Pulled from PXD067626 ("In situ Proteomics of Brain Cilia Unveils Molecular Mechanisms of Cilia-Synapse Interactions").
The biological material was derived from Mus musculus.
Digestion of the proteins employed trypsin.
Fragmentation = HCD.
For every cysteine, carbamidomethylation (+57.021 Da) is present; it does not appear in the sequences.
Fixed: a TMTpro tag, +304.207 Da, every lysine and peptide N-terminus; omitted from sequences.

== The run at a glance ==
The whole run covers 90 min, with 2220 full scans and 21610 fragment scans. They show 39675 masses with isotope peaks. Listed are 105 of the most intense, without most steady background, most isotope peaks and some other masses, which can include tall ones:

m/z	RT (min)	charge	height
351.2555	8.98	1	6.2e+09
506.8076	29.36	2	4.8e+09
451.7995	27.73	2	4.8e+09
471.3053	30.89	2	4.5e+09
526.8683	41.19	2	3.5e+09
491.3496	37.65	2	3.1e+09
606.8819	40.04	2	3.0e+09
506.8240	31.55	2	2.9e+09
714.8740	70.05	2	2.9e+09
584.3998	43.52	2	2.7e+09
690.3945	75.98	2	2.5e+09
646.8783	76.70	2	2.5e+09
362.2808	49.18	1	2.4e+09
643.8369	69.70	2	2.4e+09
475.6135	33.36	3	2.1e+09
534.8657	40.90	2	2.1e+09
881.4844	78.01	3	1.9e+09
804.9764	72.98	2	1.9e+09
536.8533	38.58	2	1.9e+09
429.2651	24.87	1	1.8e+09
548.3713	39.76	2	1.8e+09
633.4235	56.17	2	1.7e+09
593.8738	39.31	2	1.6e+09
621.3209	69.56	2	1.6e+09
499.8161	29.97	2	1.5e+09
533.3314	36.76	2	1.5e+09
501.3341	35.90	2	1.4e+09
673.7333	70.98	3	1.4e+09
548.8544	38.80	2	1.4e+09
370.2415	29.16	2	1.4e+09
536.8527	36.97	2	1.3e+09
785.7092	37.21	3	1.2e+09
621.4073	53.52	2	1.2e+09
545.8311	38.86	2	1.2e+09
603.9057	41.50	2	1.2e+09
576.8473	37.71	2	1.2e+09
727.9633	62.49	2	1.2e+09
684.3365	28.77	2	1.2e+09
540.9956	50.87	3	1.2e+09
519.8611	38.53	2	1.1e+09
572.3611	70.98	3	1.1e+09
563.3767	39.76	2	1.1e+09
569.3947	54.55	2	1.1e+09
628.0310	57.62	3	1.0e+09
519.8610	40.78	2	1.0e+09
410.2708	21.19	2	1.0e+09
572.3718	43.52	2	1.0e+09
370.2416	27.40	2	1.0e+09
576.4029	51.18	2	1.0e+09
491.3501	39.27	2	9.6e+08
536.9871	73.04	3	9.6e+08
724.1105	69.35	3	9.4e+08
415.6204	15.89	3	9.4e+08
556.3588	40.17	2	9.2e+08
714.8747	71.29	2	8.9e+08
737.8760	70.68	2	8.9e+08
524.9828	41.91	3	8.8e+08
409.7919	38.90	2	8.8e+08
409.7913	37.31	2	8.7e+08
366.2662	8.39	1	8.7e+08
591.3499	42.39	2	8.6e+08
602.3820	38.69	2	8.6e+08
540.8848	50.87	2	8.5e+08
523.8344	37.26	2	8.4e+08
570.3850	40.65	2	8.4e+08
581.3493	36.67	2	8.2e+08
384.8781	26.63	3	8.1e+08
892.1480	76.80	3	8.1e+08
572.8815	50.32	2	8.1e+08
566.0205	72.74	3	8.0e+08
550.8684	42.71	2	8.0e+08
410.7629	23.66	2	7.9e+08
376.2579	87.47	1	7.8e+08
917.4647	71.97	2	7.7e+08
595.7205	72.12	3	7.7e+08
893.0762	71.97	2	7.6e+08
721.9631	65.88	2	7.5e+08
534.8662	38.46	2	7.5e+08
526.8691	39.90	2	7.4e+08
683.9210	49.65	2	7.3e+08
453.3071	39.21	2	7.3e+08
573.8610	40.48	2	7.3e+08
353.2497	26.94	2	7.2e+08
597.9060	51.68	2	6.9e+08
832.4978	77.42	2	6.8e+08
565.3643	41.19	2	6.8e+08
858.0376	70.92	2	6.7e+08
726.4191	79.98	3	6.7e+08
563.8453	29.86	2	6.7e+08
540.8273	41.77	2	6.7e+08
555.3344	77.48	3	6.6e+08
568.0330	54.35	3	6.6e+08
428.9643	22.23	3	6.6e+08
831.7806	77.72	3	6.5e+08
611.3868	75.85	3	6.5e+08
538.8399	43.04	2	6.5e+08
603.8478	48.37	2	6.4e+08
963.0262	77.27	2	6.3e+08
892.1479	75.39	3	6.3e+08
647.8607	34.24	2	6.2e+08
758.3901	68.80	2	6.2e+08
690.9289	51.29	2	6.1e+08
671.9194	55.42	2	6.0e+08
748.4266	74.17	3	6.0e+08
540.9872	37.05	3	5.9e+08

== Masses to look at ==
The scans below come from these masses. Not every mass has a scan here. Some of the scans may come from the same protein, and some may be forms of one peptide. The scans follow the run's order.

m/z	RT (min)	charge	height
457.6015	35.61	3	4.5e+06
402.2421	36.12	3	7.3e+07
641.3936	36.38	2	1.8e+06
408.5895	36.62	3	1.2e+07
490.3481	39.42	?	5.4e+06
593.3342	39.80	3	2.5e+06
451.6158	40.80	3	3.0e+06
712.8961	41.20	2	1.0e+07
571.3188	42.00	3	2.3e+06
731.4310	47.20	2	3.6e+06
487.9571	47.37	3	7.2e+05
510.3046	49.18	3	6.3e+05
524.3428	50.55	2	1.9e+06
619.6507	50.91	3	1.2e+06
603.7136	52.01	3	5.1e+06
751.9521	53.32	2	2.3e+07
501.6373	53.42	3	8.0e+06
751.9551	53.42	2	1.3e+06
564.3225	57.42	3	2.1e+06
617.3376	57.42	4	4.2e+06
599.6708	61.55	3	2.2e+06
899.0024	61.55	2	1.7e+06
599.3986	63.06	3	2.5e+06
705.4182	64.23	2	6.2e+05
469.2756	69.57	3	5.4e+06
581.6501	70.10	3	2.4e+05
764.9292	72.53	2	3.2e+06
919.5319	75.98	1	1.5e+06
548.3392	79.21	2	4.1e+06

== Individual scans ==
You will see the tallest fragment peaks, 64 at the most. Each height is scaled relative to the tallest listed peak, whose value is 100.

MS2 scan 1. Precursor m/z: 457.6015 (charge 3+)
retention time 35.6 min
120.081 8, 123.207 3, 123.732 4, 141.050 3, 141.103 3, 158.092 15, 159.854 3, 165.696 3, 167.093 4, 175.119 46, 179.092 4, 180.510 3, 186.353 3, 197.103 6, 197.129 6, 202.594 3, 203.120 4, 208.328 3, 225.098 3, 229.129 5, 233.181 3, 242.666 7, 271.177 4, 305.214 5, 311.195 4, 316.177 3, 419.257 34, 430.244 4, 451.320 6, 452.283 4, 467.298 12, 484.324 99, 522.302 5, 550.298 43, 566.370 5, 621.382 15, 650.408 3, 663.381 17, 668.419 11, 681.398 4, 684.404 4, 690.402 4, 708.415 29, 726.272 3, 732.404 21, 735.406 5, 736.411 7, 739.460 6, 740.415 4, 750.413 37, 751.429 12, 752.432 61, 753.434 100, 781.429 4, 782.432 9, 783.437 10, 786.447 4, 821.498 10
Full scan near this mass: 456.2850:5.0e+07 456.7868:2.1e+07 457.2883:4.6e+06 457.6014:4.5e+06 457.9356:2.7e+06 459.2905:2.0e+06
Leading candidate: NMLSHPVIR (secure, 99%)
Source protein: E3 ubiquitin-protein ligase HUWE1 (Huwe1, Q7TMY8)
Labelled peaks: y1 (175.119) | y4 (484.324) | y4^2+ (242.666) | y5 (621.382) | y5^2+ (311.195) | y6 (708.415) | y7 (821.498) | b1 (419.257) | b2 (550.298) | b3 (663.381) | b4 (750.413) | y1-NH3 (158.092) | y2-NH3 (271.177) | y4-NH3 (467.298) | y6-H2O (690.402) | b4-H2O (732.404) | a2 (522.302) | internal-SH-CO (197.103) | internal-PV (197.129) | internal-SH (225.098) | intact tag (305.214)

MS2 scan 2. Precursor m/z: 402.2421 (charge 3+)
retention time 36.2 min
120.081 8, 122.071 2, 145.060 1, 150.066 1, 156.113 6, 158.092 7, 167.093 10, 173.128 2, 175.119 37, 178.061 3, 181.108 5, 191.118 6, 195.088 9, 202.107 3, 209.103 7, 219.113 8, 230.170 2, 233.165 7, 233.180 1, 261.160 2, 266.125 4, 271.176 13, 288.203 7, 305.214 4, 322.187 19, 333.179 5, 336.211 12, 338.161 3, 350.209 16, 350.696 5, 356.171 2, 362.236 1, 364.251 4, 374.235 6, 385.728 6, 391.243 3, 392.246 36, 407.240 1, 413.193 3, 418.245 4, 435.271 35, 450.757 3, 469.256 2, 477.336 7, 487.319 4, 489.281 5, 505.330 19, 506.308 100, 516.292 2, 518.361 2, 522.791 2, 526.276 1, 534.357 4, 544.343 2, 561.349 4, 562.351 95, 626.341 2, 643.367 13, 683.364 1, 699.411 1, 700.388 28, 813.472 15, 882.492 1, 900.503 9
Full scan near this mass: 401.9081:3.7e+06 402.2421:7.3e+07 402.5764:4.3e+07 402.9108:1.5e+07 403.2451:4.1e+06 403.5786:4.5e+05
Leading candidate: SLGHAFIR (secure, 99%)
Source protein: Palmitoyl-protein thioesterase ABHD10, mitochondrial (Abhd10, Q6PE15)
Labelled peaks: y1 (175.119) | y2 (288.203) | y3 (435.271) | y4 (506.308) | y5 (643.367) | y5^2+ (322.187) | y6 (700.388) | y6^2+ (350.696) | y7 (813.472) | y7^2+ (407.240) | b1 (392.246) | b2 (505.330) | b3 (562.351) | b4 (699.411) | b4^2+ (350.209) | b5^2+ (385.728) | y1-NH3 (158.092) | y2-NH3 (271.176) | y3-NH3 (418.245) | y4-NH3 (489.281) | y5-NH3 (626.341) | y6-NH3 (683.364) | b2-H2O (487.319) | b3-H2O (544.343) | a1 (364.251) | a2 (477.336) | a3 (534.357) | internal-GH-CO (167.093) | internal-HA-CO (181.108) | internal-AF-CO (191.118) | internal-GH (195.088) | internal-HA (209.103) | internal-AF (219.113) | internal-FI-CO (233.165) | internal-FI (261.160) | internal-GHA (266.125) | internal-HAF (356.171) | internal-GHAF (413.193) | internal-HAFI (469.256) | immonium F (120.081) | intact tag (305.214)

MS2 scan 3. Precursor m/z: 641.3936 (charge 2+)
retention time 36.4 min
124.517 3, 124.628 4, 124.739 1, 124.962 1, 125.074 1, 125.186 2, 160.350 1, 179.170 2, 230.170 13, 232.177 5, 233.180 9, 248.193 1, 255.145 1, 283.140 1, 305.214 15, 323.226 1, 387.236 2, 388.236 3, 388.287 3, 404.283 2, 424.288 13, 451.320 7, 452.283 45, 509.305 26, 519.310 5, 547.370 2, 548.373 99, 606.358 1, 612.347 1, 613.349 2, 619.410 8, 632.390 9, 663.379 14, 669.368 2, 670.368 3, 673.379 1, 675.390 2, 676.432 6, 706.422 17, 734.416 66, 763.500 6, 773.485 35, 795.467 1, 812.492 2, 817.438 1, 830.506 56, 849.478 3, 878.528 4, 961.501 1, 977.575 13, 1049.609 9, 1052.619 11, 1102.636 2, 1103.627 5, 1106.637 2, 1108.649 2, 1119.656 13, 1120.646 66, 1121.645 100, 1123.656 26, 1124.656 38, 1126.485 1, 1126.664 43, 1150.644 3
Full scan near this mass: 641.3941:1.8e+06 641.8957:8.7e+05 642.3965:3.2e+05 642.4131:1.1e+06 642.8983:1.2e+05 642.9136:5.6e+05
Leading candidate: FGPGAPK (probable, 90%)
Labelled peaks: y1 (451.320) | y2 (548.373) | y3 (619.410) | y4 (676.432) | y5 (773.485) | y6 (830.506) | b1 (452.283) | b2 (509.305) | b3 (606.358) | b4 (663.379) | b5 (734.416) | a1 (424.288) | a5 (706.422) | prec-H2O^2+ (632.390) | internal-GPGA (283.140) | intact tag (305.214)

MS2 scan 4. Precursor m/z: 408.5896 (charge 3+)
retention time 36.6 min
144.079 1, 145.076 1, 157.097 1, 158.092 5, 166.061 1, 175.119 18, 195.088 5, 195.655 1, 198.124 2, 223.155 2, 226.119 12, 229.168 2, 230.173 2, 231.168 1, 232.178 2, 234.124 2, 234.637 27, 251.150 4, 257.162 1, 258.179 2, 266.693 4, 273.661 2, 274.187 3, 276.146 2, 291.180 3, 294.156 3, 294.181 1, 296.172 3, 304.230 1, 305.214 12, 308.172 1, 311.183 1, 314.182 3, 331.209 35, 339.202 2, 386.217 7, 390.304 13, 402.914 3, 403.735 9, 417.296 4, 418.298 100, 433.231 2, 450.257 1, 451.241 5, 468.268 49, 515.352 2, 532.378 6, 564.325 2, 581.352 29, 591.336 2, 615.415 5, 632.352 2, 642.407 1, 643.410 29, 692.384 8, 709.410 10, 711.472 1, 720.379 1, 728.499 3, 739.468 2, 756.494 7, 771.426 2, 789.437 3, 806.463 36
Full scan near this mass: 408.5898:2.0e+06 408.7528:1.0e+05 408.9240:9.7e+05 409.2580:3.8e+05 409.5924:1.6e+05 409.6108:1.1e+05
Leading candidate: LPQLHGVR (secure, 99%)
Source protein: ORM1-like protein 3 (Ormdl3, Q9CPZ6)
Labelled peaks: y1 (175.119) | y2 (274.187) | y3 (331.209) | y4 (468.268) | y4^2+ (234.637) | y5 (581.352) | y5^2+ (291.180) | y6 (709.410) | y7 (806.463) | y7^2+ (403.735) | b1 (418.298) | b2 (515.352) | b3 (643.410) | b4 (756.494) | y1-NH3 (158.092) | y2-NH3 (257.162) | y3-NH3 (314.182) | y4-H2O (450.257) | y4-NH3 (451.241) | y5-NH3 (564.325) | y6-NH3 (692.384) | y7-NH3 (789.437) | b4-NH3 (739.468) | a1 (390.304) | a3 (615.415) | a4 (728.499) | prec-NH3^3+ (402.914) | internal-GV (157.097) | internal-HG (195.088) | internal-PQ-CO (198.124) | internal-LH-CO (223.155) | internal-PQ (226.119) | internal-LH (251.150) | internal-HGV (294.156) | internal-LHG (308.172) | internal-PQL (339.202) | internal-PQLHGV (632.352) | intact tag (305.214)

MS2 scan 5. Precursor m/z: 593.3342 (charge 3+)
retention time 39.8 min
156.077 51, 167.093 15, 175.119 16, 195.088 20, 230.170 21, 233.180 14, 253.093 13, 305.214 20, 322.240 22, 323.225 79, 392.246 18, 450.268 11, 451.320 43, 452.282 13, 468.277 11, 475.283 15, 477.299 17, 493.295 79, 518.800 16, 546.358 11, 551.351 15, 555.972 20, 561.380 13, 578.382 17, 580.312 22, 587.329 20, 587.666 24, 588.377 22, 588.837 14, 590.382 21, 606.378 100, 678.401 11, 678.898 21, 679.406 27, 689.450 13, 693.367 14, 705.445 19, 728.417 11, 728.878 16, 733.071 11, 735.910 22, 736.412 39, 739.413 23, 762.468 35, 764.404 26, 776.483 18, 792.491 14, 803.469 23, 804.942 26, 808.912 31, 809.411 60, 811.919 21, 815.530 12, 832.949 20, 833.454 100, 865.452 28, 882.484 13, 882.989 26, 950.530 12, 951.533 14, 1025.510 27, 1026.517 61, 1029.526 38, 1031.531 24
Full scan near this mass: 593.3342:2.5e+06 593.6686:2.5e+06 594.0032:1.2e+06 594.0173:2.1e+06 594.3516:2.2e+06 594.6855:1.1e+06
Leading candidate: TALVSHTAGSVQFR (probable, 90%)
Source protein: Gamma-tubulin complex component 6 (Tubgcp6, G5E8P0)
Labelled peaks: y1 (175.119) | y6 (693.367) | y7 (764.404) | y8 (865.452) | b2 (477.299) | b3 (590.382) | b4 (689.450) | b5 (776.483) | prec-H2O^3+ (587.329) | intact tag (305.214) | prec-H2O^3+ iso1 (587.666)

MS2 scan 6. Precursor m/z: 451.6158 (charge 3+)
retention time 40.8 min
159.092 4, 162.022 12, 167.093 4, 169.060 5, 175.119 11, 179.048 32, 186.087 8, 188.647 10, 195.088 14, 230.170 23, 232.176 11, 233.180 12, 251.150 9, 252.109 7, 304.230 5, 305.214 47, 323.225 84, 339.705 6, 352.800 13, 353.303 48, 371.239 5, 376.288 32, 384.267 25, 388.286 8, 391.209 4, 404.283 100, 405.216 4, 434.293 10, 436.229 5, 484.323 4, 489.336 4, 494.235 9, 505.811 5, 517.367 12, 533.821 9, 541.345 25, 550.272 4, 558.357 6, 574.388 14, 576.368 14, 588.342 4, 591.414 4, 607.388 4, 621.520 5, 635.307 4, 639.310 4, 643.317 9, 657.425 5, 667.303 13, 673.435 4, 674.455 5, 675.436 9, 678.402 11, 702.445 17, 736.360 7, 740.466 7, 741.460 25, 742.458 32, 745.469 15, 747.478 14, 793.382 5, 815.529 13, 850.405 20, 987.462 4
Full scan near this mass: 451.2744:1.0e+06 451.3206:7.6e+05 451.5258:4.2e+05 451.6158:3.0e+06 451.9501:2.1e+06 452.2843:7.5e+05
Leading candidate: ALSVHGLPVR (probable, 90%)
Source protein: Ribosomal oxygenase 1 (Riox1, Q9JJF3)
Labelled peaks: y1 (175.119) | y3 (371.239) | y4 (484.323) | y5 (541.345) | y6 (678.402) | y6^2+ (339.705) | b2 (489.336) | b3 (576.368) | b4 (675.436) | b3-H2O (558.357) | b4-H2O (657.425) | intact tag (305.214)

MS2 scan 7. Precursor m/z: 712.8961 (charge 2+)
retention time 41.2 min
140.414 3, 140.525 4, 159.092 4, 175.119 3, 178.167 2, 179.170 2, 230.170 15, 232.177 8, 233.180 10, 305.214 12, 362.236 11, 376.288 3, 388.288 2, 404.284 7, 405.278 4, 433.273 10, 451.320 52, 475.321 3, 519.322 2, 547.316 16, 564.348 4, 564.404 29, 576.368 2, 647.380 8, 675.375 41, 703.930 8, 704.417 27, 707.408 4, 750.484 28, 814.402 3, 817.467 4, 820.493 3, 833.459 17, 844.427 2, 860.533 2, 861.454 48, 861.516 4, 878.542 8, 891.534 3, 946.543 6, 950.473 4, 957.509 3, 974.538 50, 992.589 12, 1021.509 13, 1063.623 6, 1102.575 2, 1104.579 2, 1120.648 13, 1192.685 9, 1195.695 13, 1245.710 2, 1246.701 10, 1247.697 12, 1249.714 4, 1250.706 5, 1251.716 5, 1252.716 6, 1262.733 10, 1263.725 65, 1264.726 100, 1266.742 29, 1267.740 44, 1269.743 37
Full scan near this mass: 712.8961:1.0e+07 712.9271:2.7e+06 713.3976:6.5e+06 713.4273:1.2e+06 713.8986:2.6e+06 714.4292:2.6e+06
Leading candidate: VATMLATGSNR (probable, 90%)
Source protein: Growth hormone-inducible transmembrane protein (Ghitm, Q91VC9)
Labelled peaks: y1 (175.119) | y9 (950.473) | y10 (1021.509) | b1 (404.284) | b2 (475.321) | b3 (576.368) | b4 (707.408) | b5 (820.493) | b6 (891.534) | a1 (376.288) | intact tag (305.214)

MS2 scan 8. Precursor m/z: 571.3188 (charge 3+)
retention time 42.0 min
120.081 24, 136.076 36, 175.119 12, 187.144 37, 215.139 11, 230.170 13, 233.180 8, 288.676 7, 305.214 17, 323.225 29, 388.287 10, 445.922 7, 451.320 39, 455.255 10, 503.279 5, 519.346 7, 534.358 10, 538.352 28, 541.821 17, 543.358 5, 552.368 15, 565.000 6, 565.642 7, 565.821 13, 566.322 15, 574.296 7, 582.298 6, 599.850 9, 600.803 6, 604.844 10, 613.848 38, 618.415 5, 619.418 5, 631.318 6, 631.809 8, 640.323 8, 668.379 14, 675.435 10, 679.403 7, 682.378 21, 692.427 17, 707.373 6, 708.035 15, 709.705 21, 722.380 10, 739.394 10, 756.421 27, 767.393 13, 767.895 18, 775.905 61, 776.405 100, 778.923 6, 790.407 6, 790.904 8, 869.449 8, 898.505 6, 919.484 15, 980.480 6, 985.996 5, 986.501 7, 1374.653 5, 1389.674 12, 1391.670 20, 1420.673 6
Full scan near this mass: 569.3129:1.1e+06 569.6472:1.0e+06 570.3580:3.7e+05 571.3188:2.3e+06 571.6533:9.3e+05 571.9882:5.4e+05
Leading candidate: RDYFFNNK (secure, 98%)
Source protein: Gamma-tubulin complex component 6 (Tubgcp6, G5E8P0)
Labelled peaks: y1 (451.320) | y3 (679.403) | b2^2+ (288.676) | b6^2+ (574.296) | b7^2+ (631.318) | b3-NH3 (722.380) | b4-NH3 (869.449) | prec-NH3^3+ (565.642) | immonium F (120.081) | immonium Y (136.076) | intact tag (305.214)

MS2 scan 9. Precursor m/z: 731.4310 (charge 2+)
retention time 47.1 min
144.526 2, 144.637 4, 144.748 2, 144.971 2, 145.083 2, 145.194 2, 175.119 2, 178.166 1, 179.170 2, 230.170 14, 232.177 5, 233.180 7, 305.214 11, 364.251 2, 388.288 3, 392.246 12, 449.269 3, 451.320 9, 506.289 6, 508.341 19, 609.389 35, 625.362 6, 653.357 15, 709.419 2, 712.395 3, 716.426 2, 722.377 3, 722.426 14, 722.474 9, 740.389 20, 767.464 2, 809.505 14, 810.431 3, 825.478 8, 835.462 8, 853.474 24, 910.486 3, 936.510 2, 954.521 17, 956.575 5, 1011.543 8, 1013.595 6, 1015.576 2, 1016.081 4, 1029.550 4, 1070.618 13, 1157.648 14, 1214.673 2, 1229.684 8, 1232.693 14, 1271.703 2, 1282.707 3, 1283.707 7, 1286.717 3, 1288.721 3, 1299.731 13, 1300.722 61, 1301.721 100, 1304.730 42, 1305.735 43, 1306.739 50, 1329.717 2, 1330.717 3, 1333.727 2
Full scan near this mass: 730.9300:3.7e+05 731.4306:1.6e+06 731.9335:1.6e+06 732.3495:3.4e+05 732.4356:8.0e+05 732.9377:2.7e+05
Leading candidate: SGGFSITGK (secure, 99%)
Source protein: G-protein coupled receptor-associated protein LMBRD2 (Lmbrd2, Q8C561)
Labelled peaks: y1 (451.320) | y2 (508.341) | y3 (609.389) | y4 (722.474) | y5 (809.505) | y6 (956.575) | y7 (1013.595) | y8 (1070.618) | b1 (392.246) | b2 (449.269) | b3 (506.289) | b4 (653.357) | b5 (740.389) | b6 (853.474) | b7 (954.521) | b8 (1011.543) | b5-H2O (722.377) | b6-H2O (835.462) | b7-H2O (936.510) | a1 (364.251) | a4 (625.362) | a5 (712.395) | a6 (825.478) | prec-H2O^2+ (722.426) | intact tag (305.214)

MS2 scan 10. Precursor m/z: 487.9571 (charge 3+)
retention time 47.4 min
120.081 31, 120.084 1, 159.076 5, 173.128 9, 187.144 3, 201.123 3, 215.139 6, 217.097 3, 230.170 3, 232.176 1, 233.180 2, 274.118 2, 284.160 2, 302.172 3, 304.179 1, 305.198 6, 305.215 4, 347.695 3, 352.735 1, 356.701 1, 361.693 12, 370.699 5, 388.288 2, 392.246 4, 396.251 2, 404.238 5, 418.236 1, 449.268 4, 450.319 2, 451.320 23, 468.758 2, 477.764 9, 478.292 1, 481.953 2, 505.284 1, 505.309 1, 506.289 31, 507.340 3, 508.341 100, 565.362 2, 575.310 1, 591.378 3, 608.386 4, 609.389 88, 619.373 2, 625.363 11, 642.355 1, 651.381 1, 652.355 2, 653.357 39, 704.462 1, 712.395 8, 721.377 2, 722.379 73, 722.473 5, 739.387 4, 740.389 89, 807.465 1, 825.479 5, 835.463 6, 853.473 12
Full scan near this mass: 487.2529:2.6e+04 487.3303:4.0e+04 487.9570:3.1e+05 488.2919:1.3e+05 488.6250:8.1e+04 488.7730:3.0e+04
Same neutral mass as scan 9, in a different charge state and at about the same time. The peaks in common include that scan's b3, b4, b5, b6, y1, y2, y3 and y4.
Leading candidate: SGGFSITGK (secure, 99%)
Source protein: G-protein coupled receptor-associated protein LMBRD2 (Lmbrd2, Q8C561)
Labelled peaks: y1 (451.320) | y2 (508.341) | y3 (609.389) | y3^2+ (305.198) | y4 (722.473) | b1 (392.246) | b2 (449.268) | b3 (506.289) | b4 (653.357) | b5 (740.389) | b6 (853.473) | y3-H2O (591.378) | y4-H2O (704.462) | y4-H2O^2+ (352.735) | y5-H2O^2+ (396.251) | b5-H2O (722.379) | b6-H2O (835.463) | a3 (478.292) | a4 (625.363) | a5 (712.395) | a6 (825.479) | prec-H2O^3+ (481.953) | internal-TG (159.076) | internal-SI-CO (173.128) | internal-IT-CO (187.144) | internal-SI (201.123) | internal-IT (215.139) | internal-SIT-H2O (284.160) | internal-SIT (302.172) | immonium F (120.081) | intact tag (305.215)

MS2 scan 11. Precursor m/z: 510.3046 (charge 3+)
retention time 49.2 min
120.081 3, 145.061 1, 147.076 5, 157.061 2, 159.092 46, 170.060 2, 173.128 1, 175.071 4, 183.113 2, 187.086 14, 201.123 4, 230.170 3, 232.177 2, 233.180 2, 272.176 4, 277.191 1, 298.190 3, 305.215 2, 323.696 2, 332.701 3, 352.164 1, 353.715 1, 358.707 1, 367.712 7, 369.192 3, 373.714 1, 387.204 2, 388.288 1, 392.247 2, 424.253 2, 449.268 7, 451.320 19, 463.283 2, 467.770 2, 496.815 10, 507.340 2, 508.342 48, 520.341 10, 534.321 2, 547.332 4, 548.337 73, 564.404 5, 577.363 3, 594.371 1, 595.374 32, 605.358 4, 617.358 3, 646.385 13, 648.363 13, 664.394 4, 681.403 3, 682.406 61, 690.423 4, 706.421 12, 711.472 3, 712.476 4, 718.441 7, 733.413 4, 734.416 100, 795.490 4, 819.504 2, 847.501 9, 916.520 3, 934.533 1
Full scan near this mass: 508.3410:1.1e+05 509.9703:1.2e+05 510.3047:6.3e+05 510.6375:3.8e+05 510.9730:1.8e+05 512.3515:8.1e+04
Leading candidate: SGVWISSGK (secure, 99%)
Source protein: MKIAA0297 protein (Tecpr2, Q6ZQE1)
Labelled peaks: y1 (451.320) | y2 (508.342) | y3 (595.374) | y3^2+ (298.190) | y4 (682.406) | y5 (795.490) | b1 (392.247) | b2 (449.268) | b3 (548.337) | b4 (734.416) | b5 (847.501) | b6 (934.533) | y3-H2O (577.363) | y4-H2O (664.394) | y4-H2O^2+ (332.701) | b6-H2O (916.520) | a3 (520.341) | a4 (706.421) | a5 (819.504) | internal-SG (145.061) | internal-SS-CO (147.076) | internal-SS-H2O (157.061) | internal-IS-CO (173.128) | internal-SS (175.071) | internal-IS-H2O (183.113) | internal-IS (201.123) | internal-WIS-H2O (369.192) | internal-WIS (387.204) | immonium W (159.092) | intact tag (305.215)

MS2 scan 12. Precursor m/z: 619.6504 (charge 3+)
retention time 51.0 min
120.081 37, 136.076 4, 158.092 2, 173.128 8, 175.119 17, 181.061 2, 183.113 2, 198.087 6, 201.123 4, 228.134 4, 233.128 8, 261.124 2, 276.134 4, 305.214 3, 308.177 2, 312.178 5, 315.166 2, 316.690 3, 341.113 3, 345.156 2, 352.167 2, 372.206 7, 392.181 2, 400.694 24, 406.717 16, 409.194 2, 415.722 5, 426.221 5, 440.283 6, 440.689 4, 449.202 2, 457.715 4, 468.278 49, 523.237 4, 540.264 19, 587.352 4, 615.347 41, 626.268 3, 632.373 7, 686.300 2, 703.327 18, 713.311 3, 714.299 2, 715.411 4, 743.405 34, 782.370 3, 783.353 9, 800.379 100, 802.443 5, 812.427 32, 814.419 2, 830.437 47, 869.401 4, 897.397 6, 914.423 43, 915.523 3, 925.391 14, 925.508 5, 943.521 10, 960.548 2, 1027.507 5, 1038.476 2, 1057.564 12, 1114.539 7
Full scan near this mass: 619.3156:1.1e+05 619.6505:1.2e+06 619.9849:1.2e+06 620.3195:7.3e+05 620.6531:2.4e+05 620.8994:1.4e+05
Leading candidate: YFQSLNPYNNHR (secure, 99%)
Source protein: Metabotropic glutamate receptor 3 (Grm3, Q9QYS2)
Labelled peaks: y1 (175.119) | y2 (312.178) | y3 (426.221) | y4 (540.264) | y5 (703.327) | y5^2+ (352.167) | y6 (800.379) | y6^2+ (400.694) | y7 (914.423) | y7^2+ (457.715) | y8 (1027.507) | y9 (1114.539) | b1 (468.278) | b2 (615.347) | b3 (743.405) | b4 (830.437) | b5 (943.521) | b6 (1057.564) | y1-NH3 (158.092) | y3-NH3 (409.194) | y4-NH3 (523.237) | y5-NH3 (686.300) | y6-NH3 (783.353) | y6-NH3^2+ (392.181) | y7-NH3 (897.397) | y7-NH3^2+ (449.202) | b4-H2O (812.427) | b5-H2O (925.508) | a1 (440.283) | a2 (587.352) | a3 (715.411) | a4 (802.443) | a5 (915.523) | internal-SL-CO (173.128) | internal-SL-H2O (183.113) | internal-SL (201.123) | internal-LN (228.134) | internal-PY-CO (233.128) | internal-PY (261.124) | internal-FQ (276.134) | internal-SLN (315.166) | internal-PYNNH (626.268) | immonium F (120.081) | immonium Y (136.076) | intact tag (305.214)

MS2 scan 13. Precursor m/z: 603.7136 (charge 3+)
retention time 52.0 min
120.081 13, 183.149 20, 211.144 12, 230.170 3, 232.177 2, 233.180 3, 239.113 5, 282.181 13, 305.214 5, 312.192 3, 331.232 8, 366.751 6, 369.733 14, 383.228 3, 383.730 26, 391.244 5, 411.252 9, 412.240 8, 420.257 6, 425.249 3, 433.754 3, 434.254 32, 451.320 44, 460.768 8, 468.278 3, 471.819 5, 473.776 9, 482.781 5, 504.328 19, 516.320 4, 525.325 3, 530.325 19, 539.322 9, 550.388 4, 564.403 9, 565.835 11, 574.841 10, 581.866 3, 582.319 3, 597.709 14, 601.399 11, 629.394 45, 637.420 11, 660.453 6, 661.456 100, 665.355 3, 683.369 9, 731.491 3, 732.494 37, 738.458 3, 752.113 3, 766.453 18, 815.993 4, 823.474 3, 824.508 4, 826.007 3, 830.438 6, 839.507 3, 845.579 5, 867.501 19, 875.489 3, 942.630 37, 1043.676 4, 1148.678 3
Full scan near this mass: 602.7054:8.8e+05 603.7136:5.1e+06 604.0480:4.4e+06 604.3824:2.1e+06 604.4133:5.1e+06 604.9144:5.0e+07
Leading candidate: PQVHTPIAPIK (secure, 99%)
Source protein: SCY1-like protein 2 (Scyl2, Q8CFE4)
Labelled peaks: y1 (451.320) | y2 (564.403) | y3 (661.456) | y3^2+ (331.232) | y4 (732.494) | y4^2+ (366.751) | y5 (845.579) | y6 (942.630) | y6^2+ (471.819) | y7 (1043.676) | b2 (530.325) | b3 (629.394) | b4 (766.453) | b4^2+ (383.730) | b5 (867.501) | b5^2+ (434.254) | b6^2+ (482.781) | b7^2+ (539.322) | b8 (1148.678) | b8^2+ (574.841) | y8-H2O^2+ (581.866) | b5-H2O^2+ (425.249) | b6-H2O^2+ (473.776) | b8-H2O^2+ (565.835) | a3 (601.399) | a4 (738.458) | a5 (839.507) | prec-H2O^3+ (597.709) | internal-PI-CO (183.149) | internal-PI (211.144) | internal-HT (239.113) | internal-PIA (282.181) | internal-TPI (312.192) | internal-TPIA (383.228) | intact tag (305.214)

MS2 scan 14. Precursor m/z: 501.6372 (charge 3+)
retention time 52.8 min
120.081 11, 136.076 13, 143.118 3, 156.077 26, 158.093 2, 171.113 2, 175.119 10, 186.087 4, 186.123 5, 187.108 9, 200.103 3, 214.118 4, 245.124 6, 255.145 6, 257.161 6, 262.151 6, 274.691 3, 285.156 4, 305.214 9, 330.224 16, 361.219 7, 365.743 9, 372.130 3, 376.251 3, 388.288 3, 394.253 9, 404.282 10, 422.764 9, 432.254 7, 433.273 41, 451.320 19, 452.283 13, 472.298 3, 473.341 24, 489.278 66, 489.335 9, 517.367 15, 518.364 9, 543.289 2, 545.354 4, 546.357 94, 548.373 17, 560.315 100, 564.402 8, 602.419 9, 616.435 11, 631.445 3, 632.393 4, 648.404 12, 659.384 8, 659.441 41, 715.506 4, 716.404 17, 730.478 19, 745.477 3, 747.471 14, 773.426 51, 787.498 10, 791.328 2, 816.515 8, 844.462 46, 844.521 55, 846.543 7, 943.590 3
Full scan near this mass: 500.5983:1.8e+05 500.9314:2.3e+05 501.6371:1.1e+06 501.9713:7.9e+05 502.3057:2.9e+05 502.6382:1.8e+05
Leading candidate: QLLAGGVAGAVSR (secure, 99%)
Source protein: Mitochondrial adenyl nucleotide antiporter SLC25A24 (Slc25a24, Q8BMD8)
Labelled peaks: y1 (175.119) | y2 (262.151) | y3 (361.219) | y4 (432.254) | y5 (489.278) | y6 (560.315) | y7 (659.384) | y8 (716.404) | y9 (773.426) | y10 (844.462) | b1 (433.273) | b2 (546.357) | b3 (659.441) | b4 (730.478) | b5 (787.498) | b6 (844.521) | b7 (943.590) | y1-NH3 (158.093) | y2-NH3 (245.124) | y6-NH3 (543.289) | a2 (518.364) | a3 (631.445) | internal-VA-CO (143.118) | internal-VA (171.113) | internal-AGG (186.087) | internal-VS (187.108) | internal-AGA (200.103) | internal-GGV (214.118) | internal-AGGV (285.156) | intact tag (305.214)

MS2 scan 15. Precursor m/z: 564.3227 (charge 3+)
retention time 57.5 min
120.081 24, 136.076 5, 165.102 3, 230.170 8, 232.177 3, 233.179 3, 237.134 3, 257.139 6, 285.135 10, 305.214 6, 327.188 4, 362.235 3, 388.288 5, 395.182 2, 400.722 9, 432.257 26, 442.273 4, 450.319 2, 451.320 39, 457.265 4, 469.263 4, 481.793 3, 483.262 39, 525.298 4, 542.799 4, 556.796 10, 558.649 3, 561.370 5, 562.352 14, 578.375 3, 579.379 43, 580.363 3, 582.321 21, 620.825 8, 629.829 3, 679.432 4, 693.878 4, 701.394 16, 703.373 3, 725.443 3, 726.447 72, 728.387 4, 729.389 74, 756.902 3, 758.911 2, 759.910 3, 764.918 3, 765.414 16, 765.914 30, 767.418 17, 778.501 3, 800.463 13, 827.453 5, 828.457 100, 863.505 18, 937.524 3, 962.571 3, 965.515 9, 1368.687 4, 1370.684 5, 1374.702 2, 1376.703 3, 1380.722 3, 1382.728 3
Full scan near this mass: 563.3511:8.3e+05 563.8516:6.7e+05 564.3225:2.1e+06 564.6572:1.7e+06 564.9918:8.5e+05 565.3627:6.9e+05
Leading candidate: GYGFVHFQK (secure, 99%)
Source protein: a variant or close relative of Polyadenylate-binding protein (Pabpc2, Q62029)
Labelled peaks: y1 (451.320) | y2 (579.379) | y3 (726.447) | y4 (863.505) | y4^2+ (432.257) | y5 (962.571) | y5^2+ (481.793) | b1 (362.235) | b2 (525.298) | b3 (582.321) | b4 (729.389) | b5 (828.457) | b6 (965.515) | b6^2+ (483.262) | b7^2+ (556.796) | b8^2+ (620.825) | y2-H2O (561.370) | y2-NH3 (562.352) | a4 (701.394) | a5 (800.463) | a6 (937.524) | prec-NH3^3+ (558.649) | internal-VH (237.134) | internal-HF-CO (257.139) | internal-HF (285.135) | immonium F (120.081) | immonium Y (136.076) | intact tag (305.214)

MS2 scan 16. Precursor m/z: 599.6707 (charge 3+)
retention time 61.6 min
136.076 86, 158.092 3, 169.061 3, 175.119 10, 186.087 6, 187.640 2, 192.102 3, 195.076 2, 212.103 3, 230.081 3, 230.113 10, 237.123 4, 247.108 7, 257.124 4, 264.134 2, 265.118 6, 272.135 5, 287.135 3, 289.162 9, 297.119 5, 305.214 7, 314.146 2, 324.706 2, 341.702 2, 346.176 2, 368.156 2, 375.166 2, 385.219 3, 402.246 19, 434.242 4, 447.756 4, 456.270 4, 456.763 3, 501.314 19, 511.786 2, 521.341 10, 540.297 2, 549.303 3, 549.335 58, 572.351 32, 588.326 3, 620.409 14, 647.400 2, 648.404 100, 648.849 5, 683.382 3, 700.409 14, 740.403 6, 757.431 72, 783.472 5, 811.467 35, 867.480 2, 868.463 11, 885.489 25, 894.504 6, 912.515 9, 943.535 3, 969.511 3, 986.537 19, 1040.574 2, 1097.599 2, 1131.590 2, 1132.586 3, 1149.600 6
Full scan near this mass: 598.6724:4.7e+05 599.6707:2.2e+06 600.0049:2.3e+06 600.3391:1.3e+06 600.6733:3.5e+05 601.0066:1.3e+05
Leading candidate: PFVYTQGQAVLNR (secure, 99%)
Source protein: Aminopeptidase B (Rnpep, Q8VCT3)
Labelled peaks: y1 (175.119) | y2 (289.162) | y3 (402.246) | y4 (501.314) | y5 (572.351) | y6 (700.409) | y7 (757.431) | y8 (885.489) | y9 (986.537) | y10 (1149.600) | b2 (549.335) | b3 (648.404) | b4 (811.467) | b5 (912.515) | b6 (1040.574) | b7 (1097.599) | y1-NH3 (158.092) | y2-NH3 (272.135) | y3-NH3 (385.219) | y6-NH3 (683.382) | y7-NH3 (740.403) | y8-NH3 (868.463) | y9-NH3 (969.511) | y10-H2O (1131.590) | b5-H2O (894.504) | a2 (521.341) | a3 (620.409) | a4 (783.472) | internal-QG (186.087) | internal-TQ-H2O (212.103) | internal-TQ (230.113) | internal-YT-CO (237.123) | internal-YT-H2O (247.108) | internal-GQA (257.124) | internal-YT (265.118) | internal-TQG (287.135) | internal-QGQ (314.146) | immonium Y (136.076) | intact tag (305.214)

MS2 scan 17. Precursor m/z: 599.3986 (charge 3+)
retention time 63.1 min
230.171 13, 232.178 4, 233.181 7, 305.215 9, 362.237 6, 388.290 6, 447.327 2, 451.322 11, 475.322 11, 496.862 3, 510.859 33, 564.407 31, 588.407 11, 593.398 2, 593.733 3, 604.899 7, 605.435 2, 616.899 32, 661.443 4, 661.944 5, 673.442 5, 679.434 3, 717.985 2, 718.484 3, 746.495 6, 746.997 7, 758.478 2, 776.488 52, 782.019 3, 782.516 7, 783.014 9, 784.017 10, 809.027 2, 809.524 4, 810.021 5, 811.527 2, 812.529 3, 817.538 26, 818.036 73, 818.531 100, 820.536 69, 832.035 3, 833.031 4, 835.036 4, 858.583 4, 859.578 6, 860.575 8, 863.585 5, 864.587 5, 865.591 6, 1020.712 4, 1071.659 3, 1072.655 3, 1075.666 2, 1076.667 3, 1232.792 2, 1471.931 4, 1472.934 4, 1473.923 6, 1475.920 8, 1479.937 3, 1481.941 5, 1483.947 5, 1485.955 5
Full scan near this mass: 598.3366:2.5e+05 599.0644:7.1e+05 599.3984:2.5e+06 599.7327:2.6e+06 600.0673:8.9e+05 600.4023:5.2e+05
Leading candidate: GLLKPDLK (secure, 99%)
Source protein: Electrogenic sodium bicarbonate cotransporter 1 (Slc4a4, O88343)
Labelled peaks: y1 (451.322) | y2 (564.407) | y3 (679.434) | y4 (776.488) | y5^2+ (604.899) | y6^2+ (661.443) | y7^2+ (717.985) | b1 (362.237) | b2 (475.322) | b3 (588.407) | b4 (1020.712) | b4^2+ (510.859) | b6 (1232.792) | b6^2+ (616.899) | b7^2+ (673.442) | y4-H2O (758.478) | a2 (447.327) | prec-H2O^3+ (593.398) | intact tag (305.215) | prec-H2O^3+ iso1 (593.733) | y6^2+ iso1 (661.944) | y7^2+ iso1 (718.484)

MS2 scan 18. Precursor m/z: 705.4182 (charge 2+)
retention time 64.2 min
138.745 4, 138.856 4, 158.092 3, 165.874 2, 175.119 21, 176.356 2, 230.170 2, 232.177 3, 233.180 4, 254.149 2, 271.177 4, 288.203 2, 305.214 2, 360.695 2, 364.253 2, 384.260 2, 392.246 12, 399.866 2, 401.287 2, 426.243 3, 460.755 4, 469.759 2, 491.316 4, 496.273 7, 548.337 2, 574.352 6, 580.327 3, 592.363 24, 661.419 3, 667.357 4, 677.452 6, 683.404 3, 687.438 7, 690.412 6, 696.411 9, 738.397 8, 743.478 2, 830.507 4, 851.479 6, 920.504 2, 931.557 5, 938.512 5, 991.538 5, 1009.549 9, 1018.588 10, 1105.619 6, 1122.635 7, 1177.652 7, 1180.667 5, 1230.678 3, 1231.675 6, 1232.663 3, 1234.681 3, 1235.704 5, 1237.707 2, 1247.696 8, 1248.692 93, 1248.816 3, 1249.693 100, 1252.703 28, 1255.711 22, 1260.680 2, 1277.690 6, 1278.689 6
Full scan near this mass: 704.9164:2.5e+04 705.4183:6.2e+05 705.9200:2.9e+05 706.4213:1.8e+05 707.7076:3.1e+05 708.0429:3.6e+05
Leading candidate: SSTSALSAILR (secure, 99%)
Source protein: E3 ubiquitin-protein ligase HUWE1 (Huwe1, Q7TMY8)
Labelled peaks: y1 (175.119) | y2 (288.203) | y3 (401.287) | y7 (743.478) | y8 (830.507) | y9 (931.557) | y10 (1018.588) | b1 (392.246) | b3 (580.327) | b4 (667.357) | b5 (738.397) | b6 (851.479) | b7 (938.512) | b8 (1009.549) | b9 (1122.635) | y1-NH3 (158.092) | y2-NH3 (271.177) | y3-NH3 (384.260) | b7-H2O (920.504) | b8-H2O (991.538) | a1 (364.253) | prec-H2O^2+ (696.411) | intact tag (305.214)

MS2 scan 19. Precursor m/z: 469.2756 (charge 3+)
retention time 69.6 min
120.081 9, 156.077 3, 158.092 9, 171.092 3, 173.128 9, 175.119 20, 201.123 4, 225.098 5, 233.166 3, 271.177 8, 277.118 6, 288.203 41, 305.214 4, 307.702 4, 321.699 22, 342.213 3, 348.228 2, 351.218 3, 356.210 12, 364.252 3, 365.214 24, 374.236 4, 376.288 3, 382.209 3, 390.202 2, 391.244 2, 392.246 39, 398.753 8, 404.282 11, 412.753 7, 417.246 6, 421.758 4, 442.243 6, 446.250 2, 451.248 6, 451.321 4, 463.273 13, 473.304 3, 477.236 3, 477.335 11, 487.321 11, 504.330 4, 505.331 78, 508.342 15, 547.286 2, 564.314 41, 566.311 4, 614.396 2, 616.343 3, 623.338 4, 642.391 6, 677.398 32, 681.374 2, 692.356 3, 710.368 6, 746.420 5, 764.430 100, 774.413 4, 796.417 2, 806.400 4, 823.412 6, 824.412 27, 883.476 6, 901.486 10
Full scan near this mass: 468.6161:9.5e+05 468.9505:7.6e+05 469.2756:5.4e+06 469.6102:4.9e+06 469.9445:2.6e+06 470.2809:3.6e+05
Leading candidate: SLHSLFELR (secure, 99%)
Source protein: Electrogenic sodium bicarbonate cotransporter 1 (Slc4a4, O88343) (or a close relative)
Labelled peaks: y1 (175.119) | y2 (288.203) | y3 (417.246) | y4 (564.314) | y5 (677.398) | y6 (764.430) | y7 (901.486) | y7^2+ (451.248) | b1 (392.246) | b2 (505.331) | b3 (642.391) | b3^2+ (321.699) | b4^2+ (365.214) | b5^2+ (421.758) | y1-NH3 (158.092) | y2-NH3 (271.177) | y4-NH3 (547.286) | y6-H2O (746.420) | y7-H2O (883.476) | y7-H2O^2+ (442.243) | b2-H2O (487.321) | b4-H2O^2+ (356.210) | b5-H2O^2+ (412.753) | a1 (364.252) | a2 (477.335) | a3 (614.396) | prec-H2O^3+ (463.273) | internal-SL-CO (173.128) | internal-SL (201.123) | internal-HS (225.098) | internal-FE (277.118) | internal-LFE (390.202) | internal-SLFE (477.236) | immonium F (120.081) | intact tag (305.214)

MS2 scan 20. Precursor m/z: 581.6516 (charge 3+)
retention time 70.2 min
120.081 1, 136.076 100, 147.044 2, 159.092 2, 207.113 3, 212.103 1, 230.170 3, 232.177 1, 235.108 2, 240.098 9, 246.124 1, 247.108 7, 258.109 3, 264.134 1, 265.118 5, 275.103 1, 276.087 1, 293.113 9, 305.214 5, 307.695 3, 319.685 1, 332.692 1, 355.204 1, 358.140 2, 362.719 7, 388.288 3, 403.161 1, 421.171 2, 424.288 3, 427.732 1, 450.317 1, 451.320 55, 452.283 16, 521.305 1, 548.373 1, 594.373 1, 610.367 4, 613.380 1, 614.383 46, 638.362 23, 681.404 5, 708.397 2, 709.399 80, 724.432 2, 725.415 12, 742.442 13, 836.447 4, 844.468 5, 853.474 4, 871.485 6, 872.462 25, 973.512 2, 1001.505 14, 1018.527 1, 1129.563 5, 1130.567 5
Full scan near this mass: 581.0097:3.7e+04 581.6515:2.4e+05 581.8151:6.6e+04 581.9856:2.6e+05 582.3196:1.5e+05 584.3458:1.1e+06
Leading candidate: FWAYEQYK (secure, 99%)
Source protein: Mitochondrial adenyl nucleotide antiporter SLC25A24 (Slc25a24, Q8BMD8)
Labelled peaks: y1 (451.320) | y2 (614.383) | y2^2+ (307.695) | y3 (742.442) | y4 (871.485) | b1 (452.283) | b2 (638.362) | b3 (709.399) | b4 (872.462) | b5 (1001.505) | b6 (1129.563) | y3-H2O (724.432) | y3-NH3 (725.415) | y4-H2O (853.474) | y4-NH3^2+ (427.732) | a1 (424.288) | a2 (610.367) | a3 (681.404) | a4 (844.468) | a5 (973.512) | internal-AY-CO (207.113) | internal-AY (235.108) | internal-EQ-H2O (240.098) | internal-EQ (258.109) | internal-YE-CO (265.118) | internal-YE-H2O (275.103) | internal-YE (293.113) | internal-YEQ-H2O (403.161) | internal-YEQ (421.171) | immonium F (120.081) | immonium Y (136.076) | immonium W (159.092) | intact tag (305.214) | b6 iso1 (1130.567)

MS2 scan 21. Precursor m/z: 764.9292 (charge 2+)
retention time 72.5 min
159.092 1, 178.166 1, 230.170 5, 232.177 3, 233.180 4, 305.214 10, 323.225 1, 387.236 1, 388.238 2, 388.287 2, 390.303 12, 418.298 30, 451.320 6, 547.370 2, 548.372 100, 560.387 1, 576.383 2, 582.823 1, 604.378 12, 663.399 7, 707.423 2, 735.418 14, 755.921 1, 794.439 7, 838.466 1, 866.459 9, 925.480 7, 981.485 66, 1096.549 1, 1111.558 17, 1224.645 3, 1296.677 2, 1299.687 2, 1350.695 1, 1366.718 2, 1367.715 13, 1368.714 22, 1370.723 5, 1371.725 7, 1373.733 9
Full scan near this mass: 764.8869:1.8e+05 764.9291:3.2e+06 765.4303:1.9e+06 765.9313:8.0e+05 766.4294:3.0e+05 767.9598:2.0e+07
Leading candidate: IWMMDPK (secure, 99%)
Source protein: Heat shock protein 75 kDa, mitochondrial (Trap1, Q9CQN1)
Labelled peaks: y1 (451.320) | y2 (548.372) | y3 (663.399) | y4 (794.439) | y5 (925.480) | y6 (1111.558) | b1 (418.298) | b2 (604.378) | b3 (735.418) | b4 (866.459) | b5 (981.485) | a1 (390.303) | a2 (576.383) | a3 (707.423) | a4 (838.466) | prec-H2O^2+ (755.921) | immonium W (159.092) | intact tag (305.214)

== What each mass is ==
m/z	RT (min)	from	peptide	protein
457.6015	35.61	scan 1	NMLSHPVIR	Huwe1
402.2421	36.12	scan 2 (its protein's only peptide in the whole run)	SLGHAFIR	Abhd10 (rests on one peptide)
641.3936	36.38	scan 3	FGPGAPK	-
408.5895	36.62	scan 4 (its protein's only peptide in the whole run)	LPQLHGVR	Ormdl3 (rests on one peptide)
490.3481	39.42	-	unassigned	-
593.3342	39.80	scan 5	TALVSHTAGSVQFR	Tubgcp6
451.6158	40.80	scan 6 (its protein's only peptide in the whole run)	ALSVHGLPVR	Riox1 (rests on one peptide)
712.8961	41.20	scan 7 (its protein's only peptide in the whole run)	VATMLATGSNR	Ghitm (rests on one peptide)
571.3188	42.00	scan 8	RDYFFNNK	Tubgcp6
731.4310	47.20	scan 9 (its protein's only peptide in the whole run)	SGGFSITGK	Lmbrd2 (rests on one peptide)
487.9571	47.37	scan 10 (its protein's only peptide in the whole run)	SGGFSITGK	Lmbrd2 (rests on one peptide)
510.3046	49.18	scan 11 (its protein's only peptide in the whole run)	SGVWISSGK	Tecpr2 (rests on one peptide)
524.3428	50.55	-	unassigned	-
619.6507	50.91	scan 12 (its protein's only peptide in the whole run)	YFQSLNPYNNHR	Grm3 (rests on one peptide)
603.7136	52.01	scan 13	PQVHTPIAPIK	Scyl2
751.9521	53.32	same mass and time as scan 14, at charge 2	QLLAGGVAGAVSR	Slc25a24
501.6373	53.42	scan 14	QLLAGGVAGAVSR	Slc25a24
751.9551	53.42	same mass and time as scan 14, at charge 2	QLLAGGVAGAVSR	Slc25a24
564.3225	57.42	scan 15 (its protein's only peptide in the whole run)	GYGFVHFQK	a variant or close relative of Pabpc2 (rests on one peptide)
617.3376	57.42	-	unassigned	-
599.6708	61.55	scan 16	PFVYTQGQAVLNR	Rnpep
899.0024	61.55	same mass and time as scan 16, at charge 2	PFVYTQGQAVLNR	Rnpep
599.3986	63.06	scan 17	GLLKPDLK	Slc4a4
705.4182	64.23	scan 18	SSTSALSAILR	Huwe1
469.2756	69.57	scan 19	SLHSLFELR	Slc4a4 (or a close relative)
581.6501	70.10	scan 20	FWAYEQYK	Slc25a24
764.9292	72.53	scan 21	IWMMDPK	Trap1
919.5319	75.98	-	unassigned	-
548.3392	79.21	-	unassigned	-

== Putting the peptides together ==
- Scans 1 and 18: 2 peptides of E3 ubiquitin-protein ligase HUWE1 (Huwe1, Q7TMY8). These scans cover residues 3116-3126 and 3437-3445 of its 4377 residues.
- Scans 5 and 8: 2 peptides of Gamma-tubulin complex component 6 (Tubgcp6, G5E8P0). These scans cover residues 130-137 and 1601-1614 of its 1769 residues.
- Scans 14 and 20: 2 peptides of Mitochondrial adenyl nucleotide antiporter SLC25A24 (Slc25a24, Q8BMD8). These scans cover residues 197-209 and 267-274 of its 475 residues.
- Scans 17 and 19: 2 peptides of Electrogenic sodium bicarbonate cotransporter 1 (Slc4a4, O88343). These scans cover residues 154-162 and 194-201 of its 1079 residues. 1 of the peptides could also come from a close relative.